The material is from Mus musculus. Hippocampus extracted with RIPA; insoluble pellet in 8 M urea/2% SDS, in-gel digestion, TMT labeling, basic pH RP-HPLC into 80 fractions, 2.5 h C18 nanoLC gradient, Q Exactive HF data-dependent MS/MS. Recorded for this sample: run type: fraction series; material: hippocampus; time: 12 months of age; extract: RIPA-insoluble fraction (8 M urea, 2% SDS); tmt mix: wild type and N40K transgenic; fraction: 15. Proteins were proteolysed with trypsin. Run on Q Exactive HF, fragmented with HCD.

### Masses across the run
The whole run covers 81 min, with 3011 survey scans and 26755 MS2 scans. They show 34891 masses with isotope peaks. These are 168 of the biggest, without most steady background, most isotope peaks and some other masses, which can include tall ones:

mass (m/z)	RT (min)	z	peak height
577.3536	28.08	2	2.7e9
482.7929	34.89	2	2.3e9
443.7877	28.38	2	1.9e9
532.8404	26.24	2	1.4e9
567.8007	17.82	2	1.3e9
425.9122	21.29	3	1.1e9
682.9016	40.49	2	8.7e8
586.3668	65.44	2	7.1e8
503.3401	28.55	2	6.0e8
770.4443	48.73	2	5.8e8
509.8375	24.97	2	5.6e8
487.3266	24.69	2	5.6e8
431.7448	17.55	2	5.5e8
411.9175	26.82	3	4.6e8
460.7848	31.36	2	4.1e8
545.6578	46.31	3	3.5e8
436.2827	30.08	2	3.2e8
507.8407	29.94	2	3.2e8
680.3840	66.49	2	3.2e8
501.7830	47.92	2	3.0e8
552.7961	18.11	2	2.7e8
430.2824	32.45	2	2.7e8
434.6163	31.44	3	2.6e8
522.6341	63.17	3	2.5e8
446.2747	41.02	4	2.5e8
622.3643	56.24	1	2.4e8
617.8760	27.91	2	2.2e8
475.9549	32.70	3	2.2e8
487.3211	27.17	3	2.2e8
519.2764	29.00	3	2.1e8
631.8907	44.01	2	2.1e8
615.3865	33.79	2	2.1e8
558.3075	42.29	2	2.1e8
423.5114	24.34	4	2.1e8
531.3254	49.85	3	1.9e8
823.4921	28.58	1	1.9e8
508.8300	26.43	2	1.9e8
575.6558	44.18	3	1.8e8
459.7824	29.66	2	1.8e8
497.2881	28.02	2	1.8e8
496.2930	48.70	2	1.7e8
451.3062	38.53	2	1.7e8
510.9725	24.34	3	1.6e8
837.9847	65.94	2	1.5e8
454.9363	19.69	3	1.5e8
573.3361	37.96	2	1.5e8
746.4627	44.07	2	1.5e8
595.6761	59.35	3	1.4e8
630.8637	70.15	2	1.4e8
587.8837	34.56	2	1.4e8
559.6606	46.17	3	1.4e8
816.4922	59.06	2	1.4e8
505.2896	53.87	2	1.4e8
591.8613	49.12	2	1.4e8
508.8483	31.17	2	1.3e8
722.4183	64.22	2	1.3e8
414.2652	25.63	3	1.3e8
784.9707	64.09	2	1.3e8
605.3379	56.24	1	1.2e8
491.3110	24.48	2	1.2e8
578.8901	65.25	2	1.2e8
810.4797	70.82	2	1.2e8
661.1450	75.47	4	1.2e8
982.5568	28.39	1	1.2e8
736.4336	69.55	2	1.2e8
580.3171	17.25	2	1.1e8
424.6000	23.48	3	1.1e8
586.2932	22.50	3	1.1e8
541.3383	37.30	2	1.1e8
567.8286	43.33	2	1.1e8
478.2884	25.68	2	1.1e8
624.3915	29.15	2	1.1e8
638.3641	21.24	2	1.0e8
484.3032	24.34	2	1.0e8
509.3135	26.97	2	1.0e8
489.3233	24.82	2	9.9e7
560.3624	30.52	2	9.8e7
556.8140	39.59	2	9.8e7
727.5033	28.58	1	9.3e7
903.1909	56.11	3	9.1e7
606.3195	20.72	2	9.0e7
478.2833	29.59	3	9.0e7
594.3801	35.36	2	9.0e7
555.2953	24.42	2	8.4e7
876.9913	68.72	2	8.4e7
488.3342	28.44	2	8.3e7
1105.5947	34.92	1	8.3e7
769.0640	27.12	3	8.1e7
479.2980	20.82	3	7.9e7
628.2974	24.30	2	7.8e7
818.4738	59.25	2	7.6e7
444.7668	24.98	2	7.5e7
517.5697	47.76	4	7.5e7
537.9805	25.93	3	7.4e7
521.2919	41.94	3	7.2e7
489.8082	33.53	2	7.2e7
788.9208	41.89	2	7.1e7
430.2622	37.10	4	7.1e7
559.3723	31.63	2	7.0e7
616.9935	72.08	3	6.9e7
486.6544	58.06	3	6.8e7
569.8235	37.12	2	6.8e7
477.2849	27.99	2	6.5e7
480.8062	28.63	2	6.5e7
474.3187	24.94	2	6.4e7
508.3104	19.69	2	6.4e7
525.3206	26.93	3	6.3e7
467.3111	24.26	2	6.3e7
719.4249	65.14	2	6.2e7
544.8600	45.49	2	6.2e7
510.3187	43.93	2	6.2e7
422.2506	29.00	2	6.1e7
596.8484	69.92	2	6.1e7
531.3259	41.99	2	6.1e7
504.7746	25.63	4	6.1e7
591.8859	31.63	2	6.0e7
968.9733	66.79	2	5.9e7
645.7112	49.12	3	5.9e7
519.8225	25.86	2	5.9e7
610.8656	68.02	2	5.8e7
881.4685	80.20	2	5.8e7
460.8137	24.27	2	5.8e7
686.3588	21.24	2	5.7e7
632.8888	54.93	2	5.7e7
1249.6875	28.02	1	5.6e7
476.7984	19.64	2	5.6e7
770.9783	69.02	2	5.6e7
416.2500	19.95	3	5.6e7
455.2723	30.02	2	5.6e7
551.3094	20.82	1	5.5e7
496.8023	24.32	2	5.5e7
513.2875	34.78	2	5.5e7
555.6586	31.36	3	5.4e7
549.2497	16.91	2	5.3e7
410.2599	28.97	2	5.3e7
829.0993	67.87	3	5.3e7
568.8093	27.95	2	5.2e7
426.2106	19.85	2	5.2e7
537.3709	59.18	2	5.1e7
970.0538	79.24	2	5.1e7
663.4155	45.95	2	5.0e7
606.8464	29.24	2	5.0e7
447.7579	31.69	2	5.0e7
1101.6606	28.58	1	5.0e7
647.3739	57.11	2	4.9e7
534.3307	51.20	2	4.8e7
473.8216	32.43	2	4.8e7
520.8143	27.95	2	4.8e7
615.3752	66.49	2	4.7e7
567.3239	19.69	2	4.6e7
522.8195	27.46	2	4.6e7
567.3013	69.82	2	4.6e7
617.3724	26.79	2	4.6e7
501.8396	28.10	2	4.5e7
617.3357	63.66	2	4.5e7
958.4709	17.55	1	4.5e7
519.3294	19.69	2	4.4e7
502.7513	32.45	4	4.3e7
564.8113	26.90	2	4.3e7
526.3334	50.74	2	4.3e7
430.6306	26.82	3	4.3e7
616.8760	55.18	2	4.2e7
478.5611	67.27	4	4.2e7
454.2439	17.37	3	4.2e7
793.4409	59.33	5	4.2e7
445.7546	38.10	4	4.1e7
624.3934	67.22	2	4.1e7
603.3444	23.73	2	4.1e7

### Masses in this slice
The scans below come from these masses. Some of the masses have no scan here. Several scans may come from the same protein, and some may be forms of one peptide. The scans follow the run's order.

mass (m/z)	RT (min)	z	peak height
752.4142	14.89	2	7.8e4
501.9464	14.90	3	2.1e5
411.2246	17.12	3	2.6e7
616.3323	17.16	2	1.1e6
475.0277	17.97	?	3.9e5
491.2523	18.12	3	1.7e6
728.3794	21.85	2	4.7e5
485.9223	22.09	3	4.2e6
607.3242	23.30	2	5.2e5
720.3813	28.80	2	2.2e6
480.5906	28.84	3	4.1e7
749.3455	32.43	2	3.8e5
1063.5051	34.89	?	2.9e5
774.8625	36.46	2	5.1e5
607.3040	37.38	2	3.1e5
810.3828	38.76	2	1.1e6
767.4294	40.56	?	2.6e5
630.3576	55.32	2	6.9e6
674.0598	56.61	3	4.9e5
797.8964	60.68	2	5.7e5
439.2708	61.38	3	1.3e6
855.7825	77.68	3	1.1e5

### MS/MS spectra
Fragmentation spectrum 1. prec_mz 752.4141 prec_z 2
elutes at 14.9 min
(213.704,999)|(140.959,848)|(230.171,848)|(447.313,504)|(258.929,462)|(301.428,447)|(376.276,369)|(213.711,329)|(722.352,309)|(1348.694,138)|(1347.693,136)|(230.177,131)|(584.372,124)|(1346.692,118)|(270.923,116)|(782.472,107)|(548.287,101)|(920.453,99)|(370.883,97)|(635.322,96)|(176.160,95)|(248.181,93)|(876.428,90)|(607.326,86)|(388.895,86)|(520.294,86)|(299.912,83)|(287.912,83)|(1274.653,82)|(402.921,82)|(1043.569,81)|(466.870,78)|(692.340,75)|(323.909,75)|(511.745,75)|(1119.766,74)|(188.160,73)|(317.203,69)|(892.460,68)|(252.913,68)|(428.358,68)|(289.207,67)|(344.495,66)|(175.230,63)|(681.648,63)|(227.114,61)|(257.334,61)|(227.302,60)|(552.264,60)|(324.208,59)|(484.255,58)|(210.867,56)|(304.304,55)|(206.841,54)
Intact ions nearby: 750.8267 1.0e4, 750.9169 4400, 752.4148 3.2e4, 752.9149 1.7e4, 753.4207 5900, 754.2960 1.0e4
Peptide matches: {"[TMT6plex]-SSGSSSPTHAK[TMT6plex]": "99%"}
Identified fragments: cleaved tag = 230.171 | a1 = 289.207 | b1 = 317.203 | y1 = 376.276 | y2 = 447.313 | a4 = 520.294 | b4 = 548.287 | y3 = 584.372 | a5 = 607.326 | b5 = 635.322 | b6 = 722.352 | y5 = 782.472 | a8 = 892.460 | b8 = 920.453 | y8 = 1043.569

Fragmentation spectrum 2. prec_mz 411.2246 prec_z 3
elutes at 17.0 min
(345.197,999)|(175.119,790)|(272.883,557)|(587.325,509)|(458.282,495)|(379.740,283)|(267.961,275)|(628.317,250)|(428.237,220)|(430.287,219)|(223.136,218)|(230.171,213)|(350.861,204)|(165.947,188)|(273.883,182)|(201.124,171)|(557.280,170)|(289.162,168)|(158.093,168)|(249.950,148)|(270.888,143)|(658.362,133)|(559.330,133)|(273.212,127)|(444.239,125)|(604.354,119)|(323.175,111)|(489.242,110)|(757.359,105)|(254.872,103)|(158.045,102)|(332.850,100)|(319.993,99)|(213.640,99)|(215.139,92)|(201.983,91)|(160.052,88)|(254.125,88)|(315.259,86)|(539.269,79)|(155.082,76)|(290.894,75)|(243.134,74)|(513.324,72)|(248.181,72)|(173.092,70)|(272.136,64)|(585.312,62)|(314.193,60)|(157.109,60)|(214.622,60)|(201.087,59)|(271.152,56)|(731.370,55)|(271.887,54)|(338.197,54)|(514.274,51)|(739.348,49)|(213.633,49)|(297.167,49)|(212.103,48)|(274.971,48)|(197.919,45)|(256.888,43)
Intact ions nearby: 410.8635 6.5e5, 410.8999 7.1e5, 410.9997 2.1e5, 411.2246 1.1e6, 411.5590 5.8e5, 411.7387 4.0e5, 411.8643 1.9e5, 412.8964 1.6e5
Peptide matches: {"[TMT6plex]-DLEAENRR": "99%"}
Identified fragments: y1-18 = 157.109 | y1-17 = 158.093 | EA-28 internal = 173.092 | y1 = 175.119 | EA internal = 201.087 | y3-17(2+) = 214.622 | LE-28 internal = 215.139 | y3(2+) = 223.136 | cleaved tag = 230.171 | LE internal = 243.134 | NR internal = 271.152 | y2-17 = 314.193 | y5(2+) = 323.175 | b1 = 345.197 | y3-17 = 428.237 | a2 = 430.287 | y7(2+) = 444.239 | b2 = 458.282 | y4-17 = 557.280 | a3 = 559.330 | b3 = 587.325 | y5-17 = 628.317 | b4 = 658.362 | y6-17 = 757.359

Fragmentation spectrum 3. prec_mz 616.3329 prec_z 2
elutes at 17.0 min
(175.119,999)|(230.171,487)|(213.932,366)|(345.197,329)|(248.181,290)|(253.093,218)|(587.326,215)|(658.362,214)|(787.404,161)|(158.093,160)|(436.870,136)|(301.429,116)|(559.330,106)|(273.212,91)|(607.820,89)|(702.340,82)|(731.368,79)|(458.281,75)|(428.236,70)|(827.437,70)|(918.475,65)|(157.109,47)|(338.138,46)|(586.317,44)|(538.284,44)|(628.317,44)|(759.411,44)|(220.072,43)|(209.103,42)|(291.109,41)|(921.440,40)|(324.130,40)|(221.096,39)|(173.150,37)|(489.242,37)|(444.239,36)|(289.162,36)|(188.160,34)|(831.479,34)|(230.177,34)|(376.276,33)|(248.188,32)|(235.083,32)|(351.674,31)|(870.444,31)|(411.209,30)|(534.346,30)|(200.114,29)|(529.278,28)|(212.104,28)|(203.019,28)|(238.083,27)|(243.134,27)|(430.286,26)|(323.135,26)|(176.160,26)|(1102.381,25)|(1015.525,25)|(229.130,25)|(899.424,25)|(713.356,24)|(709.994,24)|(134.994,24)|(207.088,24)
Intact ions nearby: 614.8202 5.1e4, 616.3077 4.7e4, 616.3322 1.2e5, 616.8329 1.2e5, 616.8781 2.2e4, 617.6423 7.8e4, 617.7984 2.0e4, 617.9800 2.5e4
The same neutral mass as scan 2, in a different charge state and at about the same time. The peaks in common include that scan's b1, b2, b3, b4, y1 and y7(2+).
Peptide matches: {"[TMT6plex]-DLEAENRR": "98%"}
Identified fragments: y1-18 = 157.109 | y1-17 = 158.093 | y1 = 175.119 | cleaved tag = 230.171 | LE internal = 243.134 | b1 = 345.197 | y3-17 = 428.236 | a2 = 430.286 | y7(2+) = 444.239 | b2 = 458.281 | b7(2+) = 529.278 | a3 = 559.330 | b3 = 587.326 | prec-17(2+) = 607.820 | y5-17 = 628.317 | b4 = 658.362 | a5 = 759.411 | b5 = 787.404 | y7-17 = 870.444

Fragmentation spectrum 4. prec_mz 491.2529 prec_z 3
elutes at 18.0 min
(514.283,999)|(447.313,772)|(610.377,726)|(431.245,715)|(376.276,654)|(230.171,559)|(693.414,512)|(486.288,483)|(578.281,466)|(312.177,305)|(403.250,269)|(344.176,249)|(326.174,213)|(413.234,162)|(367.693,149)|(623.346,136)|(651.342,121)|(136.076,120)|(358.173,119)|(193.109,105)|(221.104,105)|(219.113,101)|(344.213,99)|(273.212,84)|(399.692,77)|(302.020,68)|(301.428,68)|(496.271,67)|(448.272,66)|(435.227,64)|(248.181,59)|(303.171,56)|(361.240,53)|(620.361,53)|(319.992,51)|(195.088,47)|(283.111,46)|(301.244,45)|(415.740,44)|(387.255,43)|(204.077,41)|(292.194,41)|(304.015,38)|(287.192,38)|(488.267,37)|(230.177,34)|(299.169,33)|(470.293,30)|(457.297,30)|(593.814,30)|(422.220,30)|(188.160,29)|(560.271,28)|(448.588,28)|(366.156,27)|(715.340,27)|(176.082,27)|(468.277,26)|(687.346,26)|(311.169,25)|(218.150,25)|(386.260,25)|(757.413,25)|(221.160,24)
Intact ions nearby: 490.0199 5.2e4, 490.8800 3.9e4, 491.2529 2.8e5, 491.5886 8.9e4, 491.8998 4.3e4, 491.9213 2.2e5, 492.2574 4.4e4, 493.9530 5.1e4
Peptide matches: {"[TMT6plex]-GGSM[Oxidation]HM[Oxidation]YAK[TMT6plex]": "99%"}
Identified fragments: imm Y = 136.076 | cleaved tag = 230.171 | b1 = 287.192 | b2 = 344.213 | b5(2+) = 358.173 | y1 = 376.276 | a3 = 403.250 | b3-18 = 413.234 | b3 = 431.245 | y2 = 447.313 | b4-64 = 514.283 | b4-18 = 560.271 | b4 = 578.281 | y3 = 610.377 | b5-64 = 651.342 | a5 = 687.346 | y4-64 = 693.414 | b5 = 715.340 | y4 = 757.413

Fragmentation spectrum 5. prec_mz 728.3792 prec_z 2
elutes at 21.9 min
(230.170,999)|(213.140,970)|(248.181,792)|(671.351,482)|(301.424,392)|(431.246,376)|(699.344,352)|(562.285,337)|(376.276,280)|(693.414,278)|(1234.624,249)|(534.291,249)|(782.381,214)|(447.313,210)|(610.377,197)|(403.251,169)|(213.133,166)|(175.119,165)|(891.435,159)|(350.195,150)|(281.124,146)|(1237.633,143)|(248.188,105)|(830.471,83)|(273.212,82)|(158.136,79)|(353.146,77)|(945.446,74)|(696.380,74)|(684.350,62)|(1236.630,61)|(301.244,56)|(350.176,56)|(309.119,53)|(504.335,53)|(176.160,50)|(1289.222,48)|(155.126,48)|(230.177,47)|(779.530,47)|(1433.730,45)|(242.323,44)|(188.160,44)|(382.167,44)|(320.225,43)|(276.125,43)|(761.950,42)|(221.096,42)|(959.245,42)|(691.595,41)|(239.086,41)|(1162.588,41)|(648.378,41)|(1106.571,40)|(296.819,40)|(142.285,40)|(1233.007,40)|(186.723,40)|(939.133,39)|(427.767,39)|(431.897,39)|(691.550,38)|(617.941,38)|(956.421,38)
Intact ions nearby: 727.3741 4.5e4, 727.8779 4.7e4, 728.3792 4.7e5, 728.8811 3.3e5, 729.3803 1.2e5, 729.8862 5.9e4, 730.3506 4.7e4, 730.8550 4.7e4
Relative to scan 4, this peptide measures about 15.99 Da lighter. Recurring here: that scan's b3, y1, y2 and y3. Shifted by that mass, divided by the ion's charge: scan 4's b4 to 562.285, b5 to 699.344, b5(2+) to 350.176.
Peptide matches: {"[TMT6plex]-GGSMHM[Oxidation]YAK[TMT6plex]": "99%"}
Identified fragments: cleaved tag = 230.170 | b5(2+) = 350.176 | y1 = 376.276 | a3 = 403.251 | b3 = 431.246 | y2 = 447.313 | a4 = 534.291 | b4 = 562.285 | y3 = 610.377 | a5 = 671.351 | y4-64 = 693.414 | prec-64(2+) = 696.380 | b5 = 699.344 | b6-64 = 782.381 | y5-64 = 830.471 | b7-64 = 945.446

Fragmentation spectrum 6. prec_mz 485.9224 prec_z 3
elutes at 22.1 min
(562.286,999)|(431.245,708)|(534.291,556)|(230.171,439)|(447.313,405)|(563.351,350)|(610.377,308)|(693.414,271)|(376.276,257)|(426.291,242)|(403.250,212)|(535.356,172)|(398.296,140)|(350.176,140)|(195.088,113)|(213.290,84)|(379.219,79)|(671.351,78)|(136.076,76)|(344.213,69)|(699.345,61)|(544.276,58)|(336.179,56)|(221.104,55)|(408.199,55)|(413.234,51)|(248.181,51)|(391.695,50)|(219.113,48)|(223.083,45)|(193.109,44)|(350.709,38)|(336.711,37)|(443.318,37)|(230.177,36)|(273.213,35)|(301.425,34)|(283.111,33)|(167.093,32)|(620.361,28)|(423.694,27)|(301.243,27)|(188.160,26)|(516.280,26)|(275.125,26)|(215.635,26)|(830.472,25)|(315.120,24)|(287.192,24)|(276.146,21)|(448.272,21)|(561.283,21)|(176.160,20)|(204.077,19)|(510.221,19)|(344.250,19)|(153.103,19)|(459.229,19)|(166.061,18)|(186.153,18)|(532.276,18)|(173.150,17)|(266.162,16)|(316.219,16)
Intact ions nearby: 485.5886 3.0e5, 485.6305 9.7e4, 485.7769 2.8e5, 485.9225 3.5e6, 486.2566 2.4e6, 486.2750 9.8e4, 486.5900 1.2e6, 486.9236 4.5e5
Same neutral mass as scan 5, in a different charge state and at about the same time. Shared peaks include scan 5's b3, b4, b5, b5(2+), y1, y2 and y3.
Peptide matches: {"[TMT6plex]-GGSMHM[Oxidation]YAK[TMT6plex]": "99%"}
Identified fragments: imm Y = 136.076 | cleaved tag = 230.171 | b1 = 287.192 | a2 = 316.219 | b2 = 344.213 | b5(2+) = 350.176 | y1 = 376.276 | a3 = 403.250 | b3-18 = 413.234 | b6(2+) = 423.694 | b3 = 431.245 | y2 = 447.313 | a4 = 534.291 | b4-18 = 544.276 | b4 = 562.286 | y3 = 610.377 | a5 = 671.351 | y4-64 = 693.414 | b5 = 699.345 | y5-64 = 830.472

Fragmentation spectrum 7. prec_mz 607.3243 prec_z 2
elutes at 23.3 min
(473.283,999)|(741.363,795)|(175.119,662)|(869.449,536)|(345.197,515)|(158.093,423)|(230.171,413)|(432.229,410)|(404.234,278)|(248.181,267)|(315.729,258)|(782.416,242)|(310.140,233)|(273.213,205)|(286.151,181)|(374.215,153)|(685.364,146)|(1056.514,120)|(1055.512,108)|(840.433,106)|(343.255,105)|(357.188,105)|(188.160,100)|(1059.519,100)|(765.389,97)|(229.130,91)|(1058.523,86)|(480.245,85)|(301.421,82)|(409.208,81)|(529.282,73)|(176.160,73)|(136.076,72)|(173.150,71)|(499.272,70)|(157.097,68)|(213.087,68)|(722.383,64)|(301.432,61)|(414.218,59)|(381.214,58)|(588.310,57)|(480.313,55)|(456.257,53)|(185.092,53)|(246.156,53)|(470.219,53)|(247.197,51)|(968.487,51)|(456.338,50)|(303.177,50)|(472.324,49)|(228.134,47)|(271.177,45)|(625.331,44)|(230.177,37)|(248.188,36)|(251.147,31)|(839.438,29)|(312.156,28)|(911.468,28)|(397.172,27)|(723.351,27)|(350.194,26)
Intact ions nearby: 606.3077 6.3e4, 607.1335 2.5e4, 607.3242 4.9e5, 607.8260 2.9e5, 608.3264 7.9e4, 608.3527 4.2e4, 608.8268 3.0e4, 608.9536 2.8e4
Peptide matches: {"[TMT6plex]-DSPPDVAGAR": "99%"}
Identified fragments: SP-28 internal = 157.097 | y1-17 = 158.093 | y1 = 175.119 | SP internal = 185.092 | PD internal = 213.087 | VAG internal = 228.134 | y2-17 = 229.130 | cleaved tag = 230.171 | y2 = 246.156 | y3-17 = 286.151 | y3 = 303.177 | PPD internal = 310.140 | PDV internal = 312.156 | b1 = 345.197 | y4-17 = 357.188 | y4 = 374.215 | SPPD internal = 397.172 | a2 = 404.234 | PPDV internal = 409.208 | b2-18 = 414.218 | b2 = 432.229 | y5-17 = 456.257 | y5 = 473.283 | PPDVA internal = 480.245 | b3 = 529.282 | y6 = 588.310 | y7 = 685.364 | b5-18 = 723.351 | b5 = 741.363 | y8-17 = 765.389 | y8 = 782.416 | b6 = 840.433 | y9 = 869.449 | b7 = 911.468 | b8 = 968.487

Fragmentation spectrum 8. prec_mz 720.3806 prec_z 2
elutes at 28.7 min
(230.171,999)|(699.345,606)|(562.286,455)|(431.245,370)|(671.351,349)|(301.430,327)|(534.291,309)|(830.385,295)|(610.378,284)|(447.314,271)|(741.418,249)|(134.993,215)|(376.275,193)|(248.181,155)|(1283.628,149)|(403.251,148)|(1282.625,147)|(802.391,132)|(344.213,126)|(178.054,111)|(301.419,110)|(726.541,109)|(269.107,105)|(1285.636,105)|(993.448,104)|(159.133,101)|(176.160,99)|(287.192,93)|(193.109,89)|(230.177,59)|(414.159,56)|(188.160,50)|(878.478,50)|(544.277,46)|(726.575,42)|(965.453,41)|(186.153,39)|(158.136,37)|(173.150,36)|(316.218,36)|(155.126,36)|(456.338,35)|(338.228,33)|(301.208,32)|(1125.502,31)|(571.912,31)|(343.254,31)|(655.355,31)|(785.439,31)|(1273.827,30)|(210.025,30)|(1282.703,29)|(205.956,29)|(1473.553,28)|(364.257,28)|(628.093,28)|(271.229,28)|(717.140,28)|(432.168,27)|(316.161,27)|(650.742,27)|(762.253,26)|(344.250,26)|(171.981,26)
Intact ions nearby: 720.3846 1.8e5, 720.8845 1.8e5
Compared with scan 5, this peptide measures about 16.00 Da lighter. Recurring here: scan 5's b3, b4, b5, y1, y2 and y3.
Peptide matches: {"[TMT6plex]-GGSMHMYAK[TMT6plex]": "99%"}
Identified fragments: cleaved tag = 230.171 | MH internal = 269.107 | b1 = 287.192 | a2 = 316.218 | b2 = 344.213 | y1 = 376.275 | a3 = 403.251 | b3 = 431.245 | HMY internal = 432.168 | y2 = 447.314 | a4 = 534.291 | b4-18 = 544.277 | b4 = 562.286 | y3 = 610.378 | a5 = 671.351 | b5 = 699.345 | y4 = 741.418 | a6 = 802.391 | b6 = 830.385 | y5 = 878.478 | a7 = 965.453 | b7 = 993.448

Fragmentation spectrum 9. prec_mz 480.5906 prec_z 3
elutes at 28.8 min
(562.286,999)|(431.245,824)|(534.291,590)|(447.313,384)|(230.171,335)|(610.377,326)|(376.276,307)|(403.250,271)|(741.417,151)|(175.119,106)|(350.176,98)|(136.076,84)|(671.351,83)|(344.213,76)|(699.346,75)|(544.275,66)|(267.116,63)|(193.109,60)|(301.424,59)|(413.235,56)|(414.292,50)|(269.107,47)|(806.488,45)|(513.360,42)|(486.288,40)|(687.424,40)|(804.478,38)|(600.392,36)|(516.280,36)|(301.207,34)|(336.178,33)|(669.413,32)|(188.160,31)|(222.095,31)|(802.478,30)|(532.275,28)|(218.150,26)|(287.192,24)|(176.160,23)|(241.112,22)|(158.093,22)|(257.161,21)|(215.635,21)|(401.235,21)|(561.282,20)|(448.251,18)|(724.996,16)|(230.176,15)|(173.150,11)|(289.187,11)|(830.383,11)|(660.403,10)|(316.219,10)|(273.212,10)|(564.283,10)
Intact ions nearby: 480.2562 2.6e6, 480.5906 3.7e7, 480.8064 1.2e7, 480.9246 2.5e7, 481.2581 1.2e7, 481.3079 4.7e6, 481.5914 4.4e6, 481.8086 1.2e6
The same neutral mass as scan 8, in a different charge state and at about the same time. Recurring here: that scan's b3, b4, b5, b6, y1, y2, y3 and y4.
Peptide matches: {"[TMT6plex]-GGSMHMYAK[TMT6plex]": "99%"}
Identified fragments: imm Y = 136.076 | cleaved tag = 230.171 | MH-28 internal = 241.112 | MH internal = 269.107 | b1 = 287.192 | a2 = 316.219 | b2 = 344.213 | b5(2+) = 350.176 | y1 = 376.276 | a3 = 403.250 | b3-18 = 413.235 | b3 = 431.245 | y2 = 447.313 | a4 = 534.291 | b4-18 = 544.275 | b4 = 562.286 | y3 = 610.377 | a5 = 671.351 | b5 = 699.346 | y4 = 741.417 | b6 = 830.383

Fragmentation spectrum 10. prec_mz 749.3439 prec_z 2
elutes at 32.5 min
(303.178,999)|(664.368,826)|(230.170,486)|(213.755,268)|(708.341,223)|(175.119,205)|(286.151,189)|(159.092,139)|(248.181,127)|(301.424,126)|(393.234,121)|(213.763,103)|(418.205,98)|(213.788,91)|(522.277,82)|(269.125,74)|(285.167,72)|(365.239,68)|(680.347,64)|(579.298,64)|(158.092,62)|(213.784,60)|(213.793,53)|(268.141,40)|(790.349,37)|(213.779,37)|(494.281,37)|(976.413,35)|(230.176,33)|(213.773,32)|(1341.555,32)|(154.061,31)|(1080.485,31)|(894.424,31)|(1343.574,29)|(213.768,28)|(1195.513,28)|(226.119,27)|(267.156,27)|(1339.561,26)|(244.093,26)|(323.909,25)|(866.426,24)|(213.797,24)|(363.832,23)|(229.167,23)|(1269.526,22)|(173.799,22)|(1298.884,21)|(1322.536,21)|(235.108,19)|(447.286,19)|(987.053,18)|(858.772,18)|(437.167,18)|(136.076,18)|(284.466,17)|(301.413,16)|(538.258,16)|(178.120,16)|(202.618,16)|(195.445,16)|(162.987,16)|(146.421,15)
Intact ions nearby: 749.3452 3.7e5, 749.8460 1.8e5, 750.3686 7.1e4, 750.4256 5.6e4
Peptide matches: {"[TMT6plex]-YEGEWADDQR": "99%"}
Identified fragments: imm Y = 136.076 | y1-17 = 158.092 | imm W = 159.092 | y1 = 175.119 | cleaved tag = 230.170 | DQ internal = 244.093 | y2-18 = 285.167 | y2-17 = 286.151 | y2 = 303.178 | a1 = 365.239 | b1 = 393.234 | y3 = 418.205 | a2 = 494.281 | b2 = 522.277 | b3 = 579.298 | a4 = 680.347 | b4 = 708.341 | y6 = 790.349 | a5 = 866.426 | b5 = 894.424 | y8 = 976.413 | b7 = 1080.485 | b8 = 1195.513

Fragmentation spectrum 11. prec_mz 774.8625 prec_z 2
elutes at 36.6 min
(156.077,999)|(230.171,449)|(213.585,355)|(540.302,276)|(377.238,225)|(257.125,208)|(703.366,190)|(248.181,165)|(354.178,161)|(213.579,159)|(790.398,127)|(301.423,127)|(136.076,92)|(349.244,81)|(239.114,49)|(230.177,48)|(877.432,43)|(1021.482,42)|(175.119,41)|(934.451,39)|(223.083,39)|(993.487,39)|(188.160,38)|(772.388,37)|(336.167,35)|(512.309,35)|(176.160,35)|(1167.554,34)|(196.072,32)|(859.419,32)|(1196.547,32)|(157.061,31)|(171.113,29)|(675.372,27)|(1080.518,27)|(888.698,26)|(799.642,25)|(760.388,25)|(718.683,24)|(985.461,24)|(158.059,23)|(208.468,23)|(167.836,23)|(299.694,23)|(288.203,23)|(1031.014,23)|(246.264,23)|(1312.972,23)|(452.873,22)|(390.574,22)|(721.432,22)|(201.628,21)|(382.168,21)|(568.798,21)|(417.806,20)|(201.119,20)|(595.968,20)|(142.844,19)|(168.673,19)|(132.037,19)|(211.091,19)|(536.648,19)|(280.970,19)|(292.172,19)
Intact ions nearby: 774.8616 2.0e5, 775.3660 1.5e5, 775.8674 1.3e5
Peptide matches: {"[TMT6plex]-FYYSSGSSSPTH": "99%"}
Identified fragments: imm Y = 136.076 | y1 = 156.077 | cleaved tag = 230.171 | y2-18 = 239.114 | y2 = 257.125 | y3-18 = 336.167 | a1 = 349.244 | y3 = 354.178 | b1 = 377.238 | a2 = 512.309 | b2 = 540.302 | a3 = 675.372 | b3 = 703.366 | b4-18 = 772.388 | b4 = 790.398 | b5-18 = 859.419 | b5 = 877.432 | b6 = 934.451 | a7 = 993.487 | b7 = 1021.482

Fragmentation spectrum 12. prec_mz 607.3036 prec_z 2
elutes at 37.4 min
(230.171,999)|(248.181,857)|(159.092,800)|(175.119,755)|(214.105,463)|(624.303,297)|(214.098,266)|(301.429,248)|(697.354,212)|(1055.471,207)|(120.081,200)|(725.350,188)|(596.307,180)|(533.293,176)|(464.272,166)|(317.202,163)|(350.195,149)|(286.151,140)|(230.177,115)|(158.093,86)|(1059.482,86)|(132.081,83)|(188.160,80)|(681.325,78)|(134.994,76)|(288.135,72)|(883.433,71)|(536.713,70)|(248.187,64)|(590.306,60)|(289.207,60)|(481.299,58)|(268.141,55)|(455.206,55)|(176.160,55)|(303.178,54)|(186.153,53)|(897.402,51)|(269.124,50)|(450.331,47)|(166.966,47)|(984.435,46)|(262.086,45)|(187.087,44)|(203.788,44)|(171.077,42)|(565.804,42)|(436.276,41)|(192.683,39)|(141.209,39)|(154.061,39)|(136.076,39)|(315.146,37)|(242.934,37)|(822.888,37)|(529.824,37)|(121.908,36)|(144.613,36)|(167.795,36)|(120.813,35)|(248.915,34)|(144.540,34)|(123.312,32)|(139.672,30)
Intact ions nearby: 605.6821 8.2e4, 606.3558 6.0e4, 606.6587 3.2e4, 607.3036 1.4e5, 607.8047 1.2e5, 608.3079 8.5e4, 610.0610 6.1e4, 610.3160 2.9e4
Peptide matches: {"[TMT6plex]-SFC[Carbamidomethyl]TWQR": "98%"}
Identified fragments: imm F = 120.081 | y1-17 = 158.093 | imm W = 159.092 | y1 = 175.119 | cleaved tag = 230.171 | y2-17 = 286.151 | a1 = 289.207 | y2 = 303.178 | b1 = 317.202 | a2 = 436.276 | b2 = 464.272 | y4 = 590.306 | a3 = 596.307 | b3 = 624.303 | a4 = 697.354 | b4 = 725.350 | y6 = 897.402

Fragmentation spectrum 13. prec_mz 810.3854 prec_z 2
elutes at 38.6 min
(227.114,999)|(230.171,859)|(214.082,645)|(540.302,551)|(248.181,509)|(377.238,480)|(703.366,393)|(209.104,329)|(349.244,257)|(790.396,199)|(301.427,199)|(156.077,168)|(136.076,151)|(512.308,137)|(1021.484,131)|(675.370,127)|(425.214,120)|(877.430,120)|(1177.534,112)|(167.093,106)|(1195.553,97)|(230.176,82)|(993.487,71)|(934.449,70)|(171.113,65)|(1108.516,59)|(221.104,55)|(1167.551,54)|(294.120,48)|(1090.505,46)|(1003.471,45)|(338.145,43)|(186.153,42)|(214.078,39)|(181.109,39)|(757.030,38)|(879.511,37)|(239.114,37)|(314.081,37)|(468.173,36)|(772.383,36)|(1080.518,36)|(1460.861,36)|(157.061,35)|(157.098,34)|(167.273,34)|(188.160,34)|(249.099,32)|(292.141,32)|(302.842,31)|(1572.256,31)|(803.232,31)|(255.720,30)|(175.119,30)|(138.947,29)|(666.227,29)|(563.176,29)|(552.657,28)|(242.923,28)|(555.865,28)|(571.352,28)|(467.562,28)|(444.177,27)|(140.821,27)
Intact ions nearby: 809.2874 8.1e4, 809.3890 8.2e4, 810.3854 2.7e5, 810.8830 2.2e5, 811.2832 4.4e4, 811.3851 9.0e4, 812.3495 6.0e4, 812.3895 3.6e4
Compared with scan 11, the neutral mass is about 71.05 Da heavier. Shared peaks include that scan's b1, b2, b3, b4, b5, b6 and b7. Moved by the same mass: that scan's y3 to 425.214 (y4 here).
Peptide matches: {"[TMT6plex]-FYYSSGSSSPTHA": "99%"}
Identified fragments: imm Y = 136.076 | y2-18 = 209.104 | TH-18 internal = 221.104 | y2 = 227.114 | cleaved tag = 230.171 | TH internal = 239.114 | a1 = 349.244 | b1 = 377.238 | y4 = 425.214 | a2 = 512.308 | b2 = 540.302 | a3 = 675.370 | b3 = 703.366 | b4-18 = 772.383 | b4 = 790.396 | b5 = 877.430 | b6 = 934.449 | a7 = 993.487 | b7-18 = 1003.471 | b7 = 1021.484 | a8 = 1080.518 | b8-18 = 1090.505 | b8 = 1108.516 | a9 = 1167.551 | b9-18 = 1177.534 | b9 = 1195.553

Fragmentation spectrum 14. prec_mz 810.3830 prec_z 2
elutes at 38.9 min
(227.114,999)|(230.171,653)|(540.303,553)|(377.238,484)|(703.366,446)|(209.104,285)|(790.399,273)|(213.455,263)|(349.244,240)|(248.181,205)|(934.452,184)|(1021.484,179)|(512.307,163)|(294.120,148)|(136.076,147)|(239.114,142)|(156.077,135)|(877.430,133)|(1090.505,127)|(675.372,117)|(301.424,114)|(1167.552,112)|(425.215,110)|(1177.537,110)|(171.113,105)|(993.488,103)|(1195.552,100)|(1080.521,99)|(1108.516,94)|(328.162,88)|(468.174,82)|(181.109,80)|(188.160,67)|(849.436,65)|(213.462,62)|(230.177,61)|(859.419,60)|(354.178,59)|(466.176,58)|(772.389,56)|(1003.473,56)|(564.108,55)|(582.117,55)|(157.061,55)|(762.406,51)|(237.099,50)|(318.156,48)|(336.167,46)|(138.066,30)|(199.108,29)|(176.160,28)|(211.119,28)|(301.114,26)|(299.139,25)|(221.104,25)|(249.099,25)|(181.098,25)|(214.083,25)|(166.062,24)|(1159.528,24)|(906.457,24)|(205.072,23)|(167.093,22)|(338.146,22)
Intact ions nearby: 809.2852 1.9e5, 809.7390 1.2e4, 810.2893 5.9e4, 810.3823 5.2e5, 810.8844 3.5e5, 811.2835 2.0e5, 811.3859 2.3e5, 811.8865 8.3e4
Same precursor as scan 13 and at about the same time. Shared peaks include that scan's b4, b5, b6, b7, b8, b9, y2 and y4.
Peptide matches: {"[TMT6plex]-FYYSSGSSSPTHA": "99%"}
Identified fragments: imm Y = 136.076 | PT-28 internal = 171.113 | PT-18 internal = 181.098 | PT internal = 199.108 | y2-18 = 209.104 | TH-28 internal = 211.119 | TH-18 internal = 221.104 | y2 = 227.114 | cleaved tag = 230.171 | TH internal = 239.114 | PTH-18 internal = 318.156 | y3 = 328.162 | PTH internal = 336.167 | a1 = 349.244 | b1 = 377.238 | y4 = 425.215 | a2 = 512.307 | b2 = 540.303 | a3 = 675.372 | b3 = 703.366 | a4 = 762.406 | b4-18 = 772.389 | b4 = 790.399 | a5 = 849.436 | b5-18 = 859.419 | b5 = 877.430 | a6 = 906.457 | b6 = 934.452 | a7 = 993.488 | b7-18 = 1003.473 | b7 = 1021.484 | a8 = 1080.521 | b8-18 = 1090.505 | b8 = 1108.516 | a9 = 1167.552 | b9-18 = 1177.537 | b9 = 1195.552

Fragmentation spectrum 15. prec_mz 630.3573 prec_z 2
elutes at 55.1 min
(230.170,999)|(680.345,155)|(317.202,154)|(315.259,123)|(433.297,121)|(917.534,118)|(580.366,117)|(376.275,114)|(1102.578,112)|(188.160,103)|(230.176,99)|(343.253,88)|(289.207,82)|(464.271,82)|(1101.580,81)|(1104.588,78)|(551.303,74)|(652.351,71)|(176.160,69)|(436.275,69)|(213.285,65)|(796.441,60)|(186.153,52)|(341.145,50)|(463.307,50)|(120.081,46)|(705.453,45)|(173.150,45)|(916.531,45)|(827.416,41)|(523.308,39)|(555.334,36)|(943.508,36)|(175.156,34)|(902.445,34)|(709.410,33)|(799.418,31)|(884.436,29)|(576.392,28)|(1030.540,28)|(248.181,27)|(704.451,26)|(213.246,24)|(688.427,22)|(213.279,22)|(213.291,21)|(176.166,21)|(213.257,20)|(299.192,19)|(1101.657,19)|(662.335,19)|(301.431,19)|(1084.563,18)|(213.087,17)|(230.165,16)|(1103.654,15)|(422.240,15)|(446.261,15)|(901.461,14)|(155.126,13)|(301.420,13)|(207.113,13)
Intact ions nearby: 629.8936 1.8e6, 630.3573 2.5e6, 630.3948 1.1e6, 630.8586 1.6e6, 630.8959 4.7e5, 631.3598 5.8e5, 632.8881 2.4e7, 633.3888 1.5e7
Peptide matches: {"[TMT6plex]-SFSEFGK[TMT6plex]": "99%"}
Identified fragments: imm F = 120.081 | cleaved tag = 230.170 | a1 = 289.207 | b1 = 317.202 | y1 = 376.275 | y2 = 433.297 | a2 = 436.275 | b2-18 = 446.261 | b2 = 464.271 | a3 = 523.308 | b3 = 551.303 | y3 = 580.366 | a4 = 652.351 | b4-18 = 662.335 | b4 = 680.345 | y4 = 709.410 | y5 = 796.441 | a5 = 799.418 | b5 = 827.416 | b6 = 884.436 | y6 = 943.508
Probable co-eluting peptide: [TMT6plex]-LPDQLSK[TMT6plex] (2+, m/z 629.89): y2 = 463.307 | b3 = 555.334 | y3 = 576.392 | y4 = 704.451 | y6 = 916.531

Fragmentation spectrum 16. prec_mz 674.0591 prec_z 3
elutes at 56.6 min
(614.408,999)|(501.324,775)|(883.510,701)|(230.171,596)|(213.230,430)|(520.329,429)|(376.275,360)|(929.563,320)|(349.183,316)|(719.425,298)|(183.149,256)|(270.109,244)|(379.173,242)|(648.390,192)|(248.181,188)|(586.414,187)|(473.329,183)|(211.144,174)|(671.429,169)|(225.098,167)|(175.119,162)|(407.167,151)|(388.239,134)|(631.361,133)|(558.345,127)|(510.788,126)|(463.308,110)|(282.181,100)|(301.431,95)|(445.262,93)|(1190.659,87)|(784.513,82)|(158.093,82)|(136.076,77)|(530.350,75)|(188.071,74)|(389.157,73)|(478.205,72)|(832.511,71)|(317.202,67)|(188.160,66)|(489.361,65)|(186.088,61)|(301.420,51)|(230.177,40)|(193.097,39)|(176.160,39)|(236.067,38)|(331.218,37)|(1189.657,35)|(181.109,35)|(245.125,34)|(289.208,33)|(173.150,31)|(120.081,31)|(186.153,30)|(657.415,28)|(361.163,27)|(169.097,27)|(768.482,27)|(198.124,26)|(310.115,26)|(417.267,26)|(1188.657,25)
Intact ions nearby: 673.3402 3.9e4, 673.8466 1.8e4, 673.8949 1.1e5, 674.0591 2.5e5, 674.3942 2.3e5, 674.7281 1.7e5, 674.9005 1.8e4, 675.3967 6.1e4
Peptide matches: {"[TMT6plex]-TGLIPGDHAPLAQGSK[TMT6plex]": "99%"}
Identified fragments: QG-28 internal = 158.093 | AP internal = 169.097 | IP-28 internal = 183.149 | QG internal = 186.088 | IP internal = 211.144 | cleaved tag = 230.171 | PGD internal = 270.109 | APL internal = 282.181 | GDH internal = 310.115 | b1 = 331.218 | y1 = 376.275 | b2 = 388.239 | PGDH internal = 407.167 | y2 = 463.308 | a3 = 473.329 | PGDHA internal = 478.205 | b3 = 501.324 | b8(2+) = 510.788 | y3 = 520.329 | a4 = 586.414 | b4 = 614.408 | y4-17 = 631.361 | y4 = 648.390 | y5 = 719.425 | b6 = 768.482 | y6 = 832.511 | b7 = 883.510 | y7 = 929.563 | b10 = 1188.657 | b10 13C = 1189.657

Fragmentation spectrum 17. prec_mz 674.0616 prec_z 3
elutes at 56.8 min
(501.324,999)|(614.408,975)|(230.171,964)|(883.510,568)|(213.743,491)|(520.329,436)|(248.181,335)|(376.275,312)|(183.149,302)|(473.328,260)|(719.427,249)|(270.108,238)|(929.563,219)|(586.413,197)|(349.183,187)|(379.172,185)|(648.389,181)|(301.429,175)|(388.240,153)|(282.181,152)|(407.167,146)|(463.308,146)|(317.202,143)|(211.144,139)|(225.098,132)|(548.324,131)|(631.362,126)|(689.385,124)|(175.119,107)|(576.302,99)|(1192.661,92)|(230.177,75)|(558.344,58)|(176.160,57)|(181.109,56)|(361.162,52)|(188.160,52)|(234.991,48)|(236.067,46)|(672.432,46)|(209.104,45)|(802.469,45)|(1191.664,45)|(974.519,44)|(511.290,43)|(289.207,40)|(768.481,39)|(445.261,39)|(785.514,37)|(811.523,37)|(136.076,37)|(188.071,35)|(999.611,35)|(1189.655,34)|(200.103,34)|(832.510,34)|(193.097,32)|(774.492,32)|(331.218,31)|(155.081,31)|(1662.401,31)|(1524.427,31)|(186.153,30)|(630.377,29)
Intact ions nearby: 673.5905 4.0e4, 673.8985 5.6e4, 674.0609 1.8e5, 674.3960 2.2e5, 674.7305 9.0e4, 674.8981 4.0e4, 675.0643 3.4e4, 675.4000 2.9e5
Same precursor as scan 16 and at about the same time. Recurring here: that scan's b7, y1, y2, y3, y4, y5, y6 and y7.
Peptide matches: {"[TMT6plex]-TGLIPGDHAPLAQGSK[TMT6plex]": "99%"}
Identified fragments: PG internal = 155.081 | HA-28 internal = 181.109 | IP-28 internal = 183.149 | AQ internal = 200.103 | HA internal = 209.104 | IP internal = 211.144 | cleaved tag = 230.171 | PGD internal = 270.108 | APL internal = 282.181 | b1 = 331.218 | y1 = 376.275 | b2 = 388.240 | PGDH internal = 407.167 | y2 = 463.308 | a3 = 473.328 | b3 = 501.324 | y3 = 520.329 | a4 = 586.413 | b4 = 614.408 | y4-18 = 630.377 | y4-17 = 631.362 | y4 = 648.389 | y5 = 719.427 | b6 = 768.481 | y6 = 832.510 | b7 = 883.510 | y7 = 929.563

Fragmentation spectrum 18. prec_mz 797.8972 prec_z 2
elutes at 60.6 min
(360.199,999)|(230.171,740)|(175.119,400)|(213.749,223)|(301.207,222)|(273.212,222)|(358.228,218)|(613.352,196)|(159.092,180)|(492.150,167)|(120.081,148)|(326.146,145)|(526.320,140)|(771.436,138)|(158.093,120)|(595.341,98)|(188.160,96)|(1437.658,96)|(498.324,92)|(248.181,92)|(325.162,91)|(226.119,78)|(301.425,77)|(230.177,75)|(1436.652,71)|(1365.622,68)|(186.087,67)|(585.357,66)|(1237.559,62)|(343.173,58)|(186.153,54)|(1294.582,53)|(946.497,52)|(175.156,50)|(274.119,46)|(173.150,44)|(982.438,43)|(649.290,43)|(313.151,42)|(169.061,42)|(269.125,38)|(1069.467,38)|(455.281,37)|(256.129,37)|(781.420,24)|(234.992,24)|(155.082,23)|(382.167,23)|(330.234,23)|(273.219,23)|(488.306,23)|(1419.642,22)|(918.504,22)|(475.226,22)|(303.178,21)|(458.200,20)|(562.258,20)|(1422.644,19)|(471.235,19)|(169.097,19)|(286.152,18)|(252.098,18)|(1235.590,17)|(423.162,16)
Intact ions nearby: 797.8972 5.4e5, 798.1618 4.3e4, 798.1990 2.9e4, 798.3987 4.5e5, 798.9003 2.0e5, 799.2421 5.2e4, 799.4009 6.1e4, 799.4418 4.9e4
Peptide matches: {"[TMT6plex]-AGPASWFSSDGQR": "99%"}
Identified fragments: imm F = 120.081 | GP internal = 155.082 | y1-17 = 158.093 | imm W = 159.092 | PA internal = 169.097 | y1 = 175.119 | GQ internal = 186.087 | GPA internal = 226.119 | cleaved tag = 230.171 | PAS internal = 256.129 | a1 = 273.212 | SW internal = 274.119 | y2-17 = 286.152 | b1 = 301.207 | y2 = 303.178 | GPAS internal = 313.151 | a2 = 330.234 | y3-17 = 343.173 | b2 = 358.228 | y3 = 360.199 | b3 = 455.281 | y4-17 = 458.200 | y4 = 475.226 | a4 = 498.324 | b4 = 526.320 | y5 = 562.258 | a5 = 585.357 | b5-18 = 595.341 | b5 = 613.352 | y6 = 649.290 | b6-18 = 781.420 | a7 = 918.504 | b7 = 946.497 | y8 = 982.438 | y9 = 1069.467 | b10 = 1235.590 | y11 = 1237.559 | y12 = 1294.582

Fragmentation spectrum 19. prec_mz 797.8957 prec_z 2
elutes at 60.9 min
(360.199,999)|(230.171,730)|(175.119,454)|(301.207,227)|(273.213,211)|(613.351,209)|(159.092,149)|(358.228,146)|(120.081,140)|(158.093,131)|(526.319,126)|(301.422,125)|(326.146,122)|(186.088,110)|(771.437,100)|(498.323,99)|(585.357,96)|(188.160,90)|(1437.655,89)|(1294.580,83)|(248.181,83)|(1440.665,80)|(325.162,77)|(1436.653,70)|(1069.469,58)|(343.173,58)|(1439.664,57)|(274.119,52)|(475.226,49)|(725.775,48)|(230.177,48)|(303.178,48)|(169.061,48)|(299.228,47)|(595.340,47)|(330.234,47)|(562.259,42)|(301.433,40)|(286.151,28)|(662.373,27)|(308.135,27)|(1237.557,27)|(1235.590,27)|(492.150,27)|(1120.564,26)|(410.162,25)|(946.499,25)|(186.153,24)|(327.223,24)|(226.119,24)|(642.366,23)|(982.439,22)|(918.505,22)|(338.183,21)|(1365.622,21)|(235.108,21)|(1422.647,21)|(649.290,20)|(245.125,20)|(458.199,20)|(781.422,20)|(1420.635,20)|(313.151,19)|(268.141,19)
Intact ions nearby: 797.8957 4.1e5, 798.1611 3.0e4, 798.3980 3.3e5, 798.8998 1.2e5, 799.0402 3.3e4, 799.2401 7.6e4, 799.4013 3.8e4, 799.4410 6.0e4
Same precursor as scan 18 and at about the same time. The peaks in common include scan 18's y3, y4, y5, y6, y8, y9, y11 and y12.
Peptide matches: {"[TMT6plex]-AGPASWFSSDGQR": "99%"}
Identified fragments: imm F = 120.081 | y1-17 = 158.093 | imm W = 159.092 | y1 = 175.119 | GQ internal = 186.088 | GPA internal = 226.119 | cleaved tag = 230.171 | FS internal = 235.108 | a1 = 273.213 | SW internal = 274.119 | y2-17 = 286.151 | b1 = 301.207 | y2 = 303.178 | GPAS internal = 313.151 | a2 = 330.234 | y3-17 = 343.173 | b2 = 358.228 | y3 = 360.199 | y4-17 = 458.199 | y4 = 475.226 | a4 = 498.323 | b4 = 526.319 | y5 = 562.259 | a5 = 585.357 | b5-18 = 595.340 | b5 = 613.351 | y6 = 649.290 | b6-18 = 781.422 | a7 = 918.505 | b7 = 946.499 | y8 = 982.439 | y9 = 1069.469 | b9 = 1120.564 | b10 = 1235.590 | y11 = 1237.557 | y12 = 1294.580

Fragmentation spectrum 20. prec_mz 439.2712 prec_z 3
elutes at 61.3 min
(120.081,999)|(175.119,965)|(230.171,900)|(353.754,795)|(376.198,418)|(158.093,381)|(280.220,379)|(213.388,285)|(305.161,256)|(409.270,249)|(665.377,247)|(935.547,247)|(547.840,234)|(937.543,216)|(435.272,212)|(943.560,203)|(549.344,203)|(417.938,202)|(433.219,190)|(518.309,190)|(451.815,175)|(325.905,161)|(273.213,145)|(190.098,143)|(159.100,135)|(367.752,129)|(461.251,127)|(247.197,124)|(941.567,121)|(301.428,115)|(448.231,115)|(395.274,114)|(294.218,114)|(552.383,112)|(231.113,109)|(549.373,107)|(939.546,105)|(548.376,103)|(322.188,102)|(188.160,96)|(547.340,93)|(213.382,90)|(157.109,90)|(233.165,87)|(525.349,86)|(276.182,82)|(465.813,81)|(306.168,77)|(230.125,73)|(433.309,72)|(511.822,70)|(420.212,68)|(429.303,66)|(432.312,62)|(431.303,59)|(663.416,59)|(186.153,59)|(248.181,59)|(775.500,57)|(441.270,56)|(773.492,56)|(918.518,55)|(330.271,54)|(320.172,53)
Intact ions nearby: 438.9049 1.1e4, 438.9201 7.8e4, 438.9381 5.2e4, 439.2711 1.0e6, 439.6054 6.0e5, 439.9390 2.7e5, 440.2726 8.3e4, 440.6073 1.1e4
Peptide matches: no confident match

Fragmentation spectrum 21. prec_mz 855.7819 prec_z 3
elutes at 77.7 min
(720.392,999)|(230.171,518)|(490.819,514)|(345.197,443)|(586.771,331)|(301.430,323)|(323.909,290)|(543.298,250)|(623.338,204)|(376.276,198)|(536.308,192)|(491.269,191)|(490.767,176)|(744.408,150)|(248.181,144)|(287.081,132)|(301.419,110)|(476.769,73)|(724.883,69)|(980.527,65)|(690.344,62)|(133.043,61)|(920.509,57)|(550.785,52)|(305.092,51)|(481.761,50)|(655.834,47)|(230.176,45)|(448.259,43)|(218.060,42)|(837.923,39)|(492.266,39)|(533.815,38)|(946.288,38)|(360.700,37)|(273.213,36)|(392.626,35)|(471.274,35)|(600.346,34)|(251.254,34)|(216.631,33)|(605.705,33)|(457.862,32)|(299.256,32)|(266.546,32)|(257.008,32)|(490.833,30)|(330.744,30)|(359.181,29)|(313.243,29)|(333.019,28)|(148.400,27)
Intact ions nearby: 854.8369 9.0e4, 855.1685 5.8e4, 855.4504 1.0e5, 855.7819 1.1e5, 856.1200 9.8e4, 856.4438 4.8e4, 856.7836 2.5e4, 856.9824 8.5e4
Peptide matches: {"[TMT6plex]-DPTPSM[Oxidation]LGLC[Carbamidomethyl]GSLASIPSC[Carbamidomethyl]K[TMT6plex]": "90%"}
Identified fragments: imm C(cam) = 133.043 | cleaved tag = 230.171 | C[Carbamidomethyl]GS-18 internal = 287.081 | C[Carbamidomethyl]GS internal = 305.092 | b1 = 345.197 | y4(2+) = 360.700 | y1 = 376.276 | y2 = 536.308 | b3 = 543.298 | y3 = 623.338 | y4 = 720.392 | y6 = 920.509 | b8-64 = 980.527

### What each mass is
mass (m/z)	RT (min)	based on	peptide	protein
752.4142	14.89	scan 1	[TMT6plex]-SSGSSSPTHAK[TMT6plex]	Cldn11
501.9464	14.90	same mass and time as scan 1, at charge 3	[TMT6plex]-SSGSSSPTHAK[TMT6plex]	Cldn11
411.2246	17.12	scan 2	[TMT6plex]-DLEAENRR	Rundc3a
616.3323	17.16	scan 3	[TMT6plex]-DLEAENRR	Rundc3a
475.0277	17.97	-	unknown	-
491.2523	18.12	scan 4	[TMT6plex]-GGSM[Oxidation]HM[Oxidation]YAK[TMT6plex]	Pdha1
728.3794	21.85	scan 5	[TMT6plex]-GGSMHM[Oxidation]YAK[TMT6plex]	Pdha1
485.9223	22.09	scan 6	[TMT6plex]-GGSMHM[Oxidation]YAK[TMT6plex]	Pdha1
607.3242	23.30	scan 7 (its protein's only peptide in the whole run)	[TMT6plex]-DSPPDVAGAR	Rars2 (rests on one peptide)
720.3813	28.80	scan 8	[TMT6plex]-GGSMHMYAK[TMT6plex]	Pdha1
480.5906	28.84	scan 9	[TMT6plex]-GGSMHMYAK[TMT6plex]	Pdha1
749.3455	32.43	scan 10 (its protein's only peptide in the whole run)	[TMT6plex]-YEGEWADDQR	Rsph1 (rests on one peptide)
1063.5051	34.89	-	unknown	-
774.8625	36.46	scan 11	[TMT6plex]-FYYSSGSSSPTH	Cldn11
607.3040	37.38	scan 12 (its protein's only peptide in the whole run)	[TMT6plex]-SFC[Carbamidomethyl]TWQR	Adamts4 (rests on one peptide)
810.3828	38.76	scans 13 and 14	[TMT6plex]-FYYSSGSSSPTHA	Cldn11
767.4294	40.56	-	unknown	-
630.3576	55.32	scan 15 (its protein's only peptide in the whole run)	[TMT6plex]-SFSEFGK[TMT6plex]	Hnrnpr (rests on one peptide)
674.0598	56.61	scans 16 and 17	[TMT6plex]-TGLIPGDHAPLAQGSK[TMT6plex]	Rundc3a
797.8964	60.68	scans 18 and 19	[TMT6plex]-AGPASWFSSDGQR	Rundc3a
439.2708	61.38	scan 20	unknown	-
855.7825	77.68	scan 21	[TMT6plex]-DPTPSM[Oxidation]LGLC[Carbamidomethyl]GSLASIPSC[Carbamidomethyl]K[TMT6plex]	Rundc3a

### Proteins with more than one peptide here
- Scans 1, 11, 13 and 14: 3 peptides of Claudin-11 (Cldn11, Q60771). These scans cover residues 190-203 of its 207 residues.
- Scans 2, 3, 16, 17, 18, 19 and 21: 4 peptides of RUN domain-containing protein 3A (Rundc3a, O08576). These scans cover residues 79-91, 281-288, 319-334 and 402-421 of its 446 residues.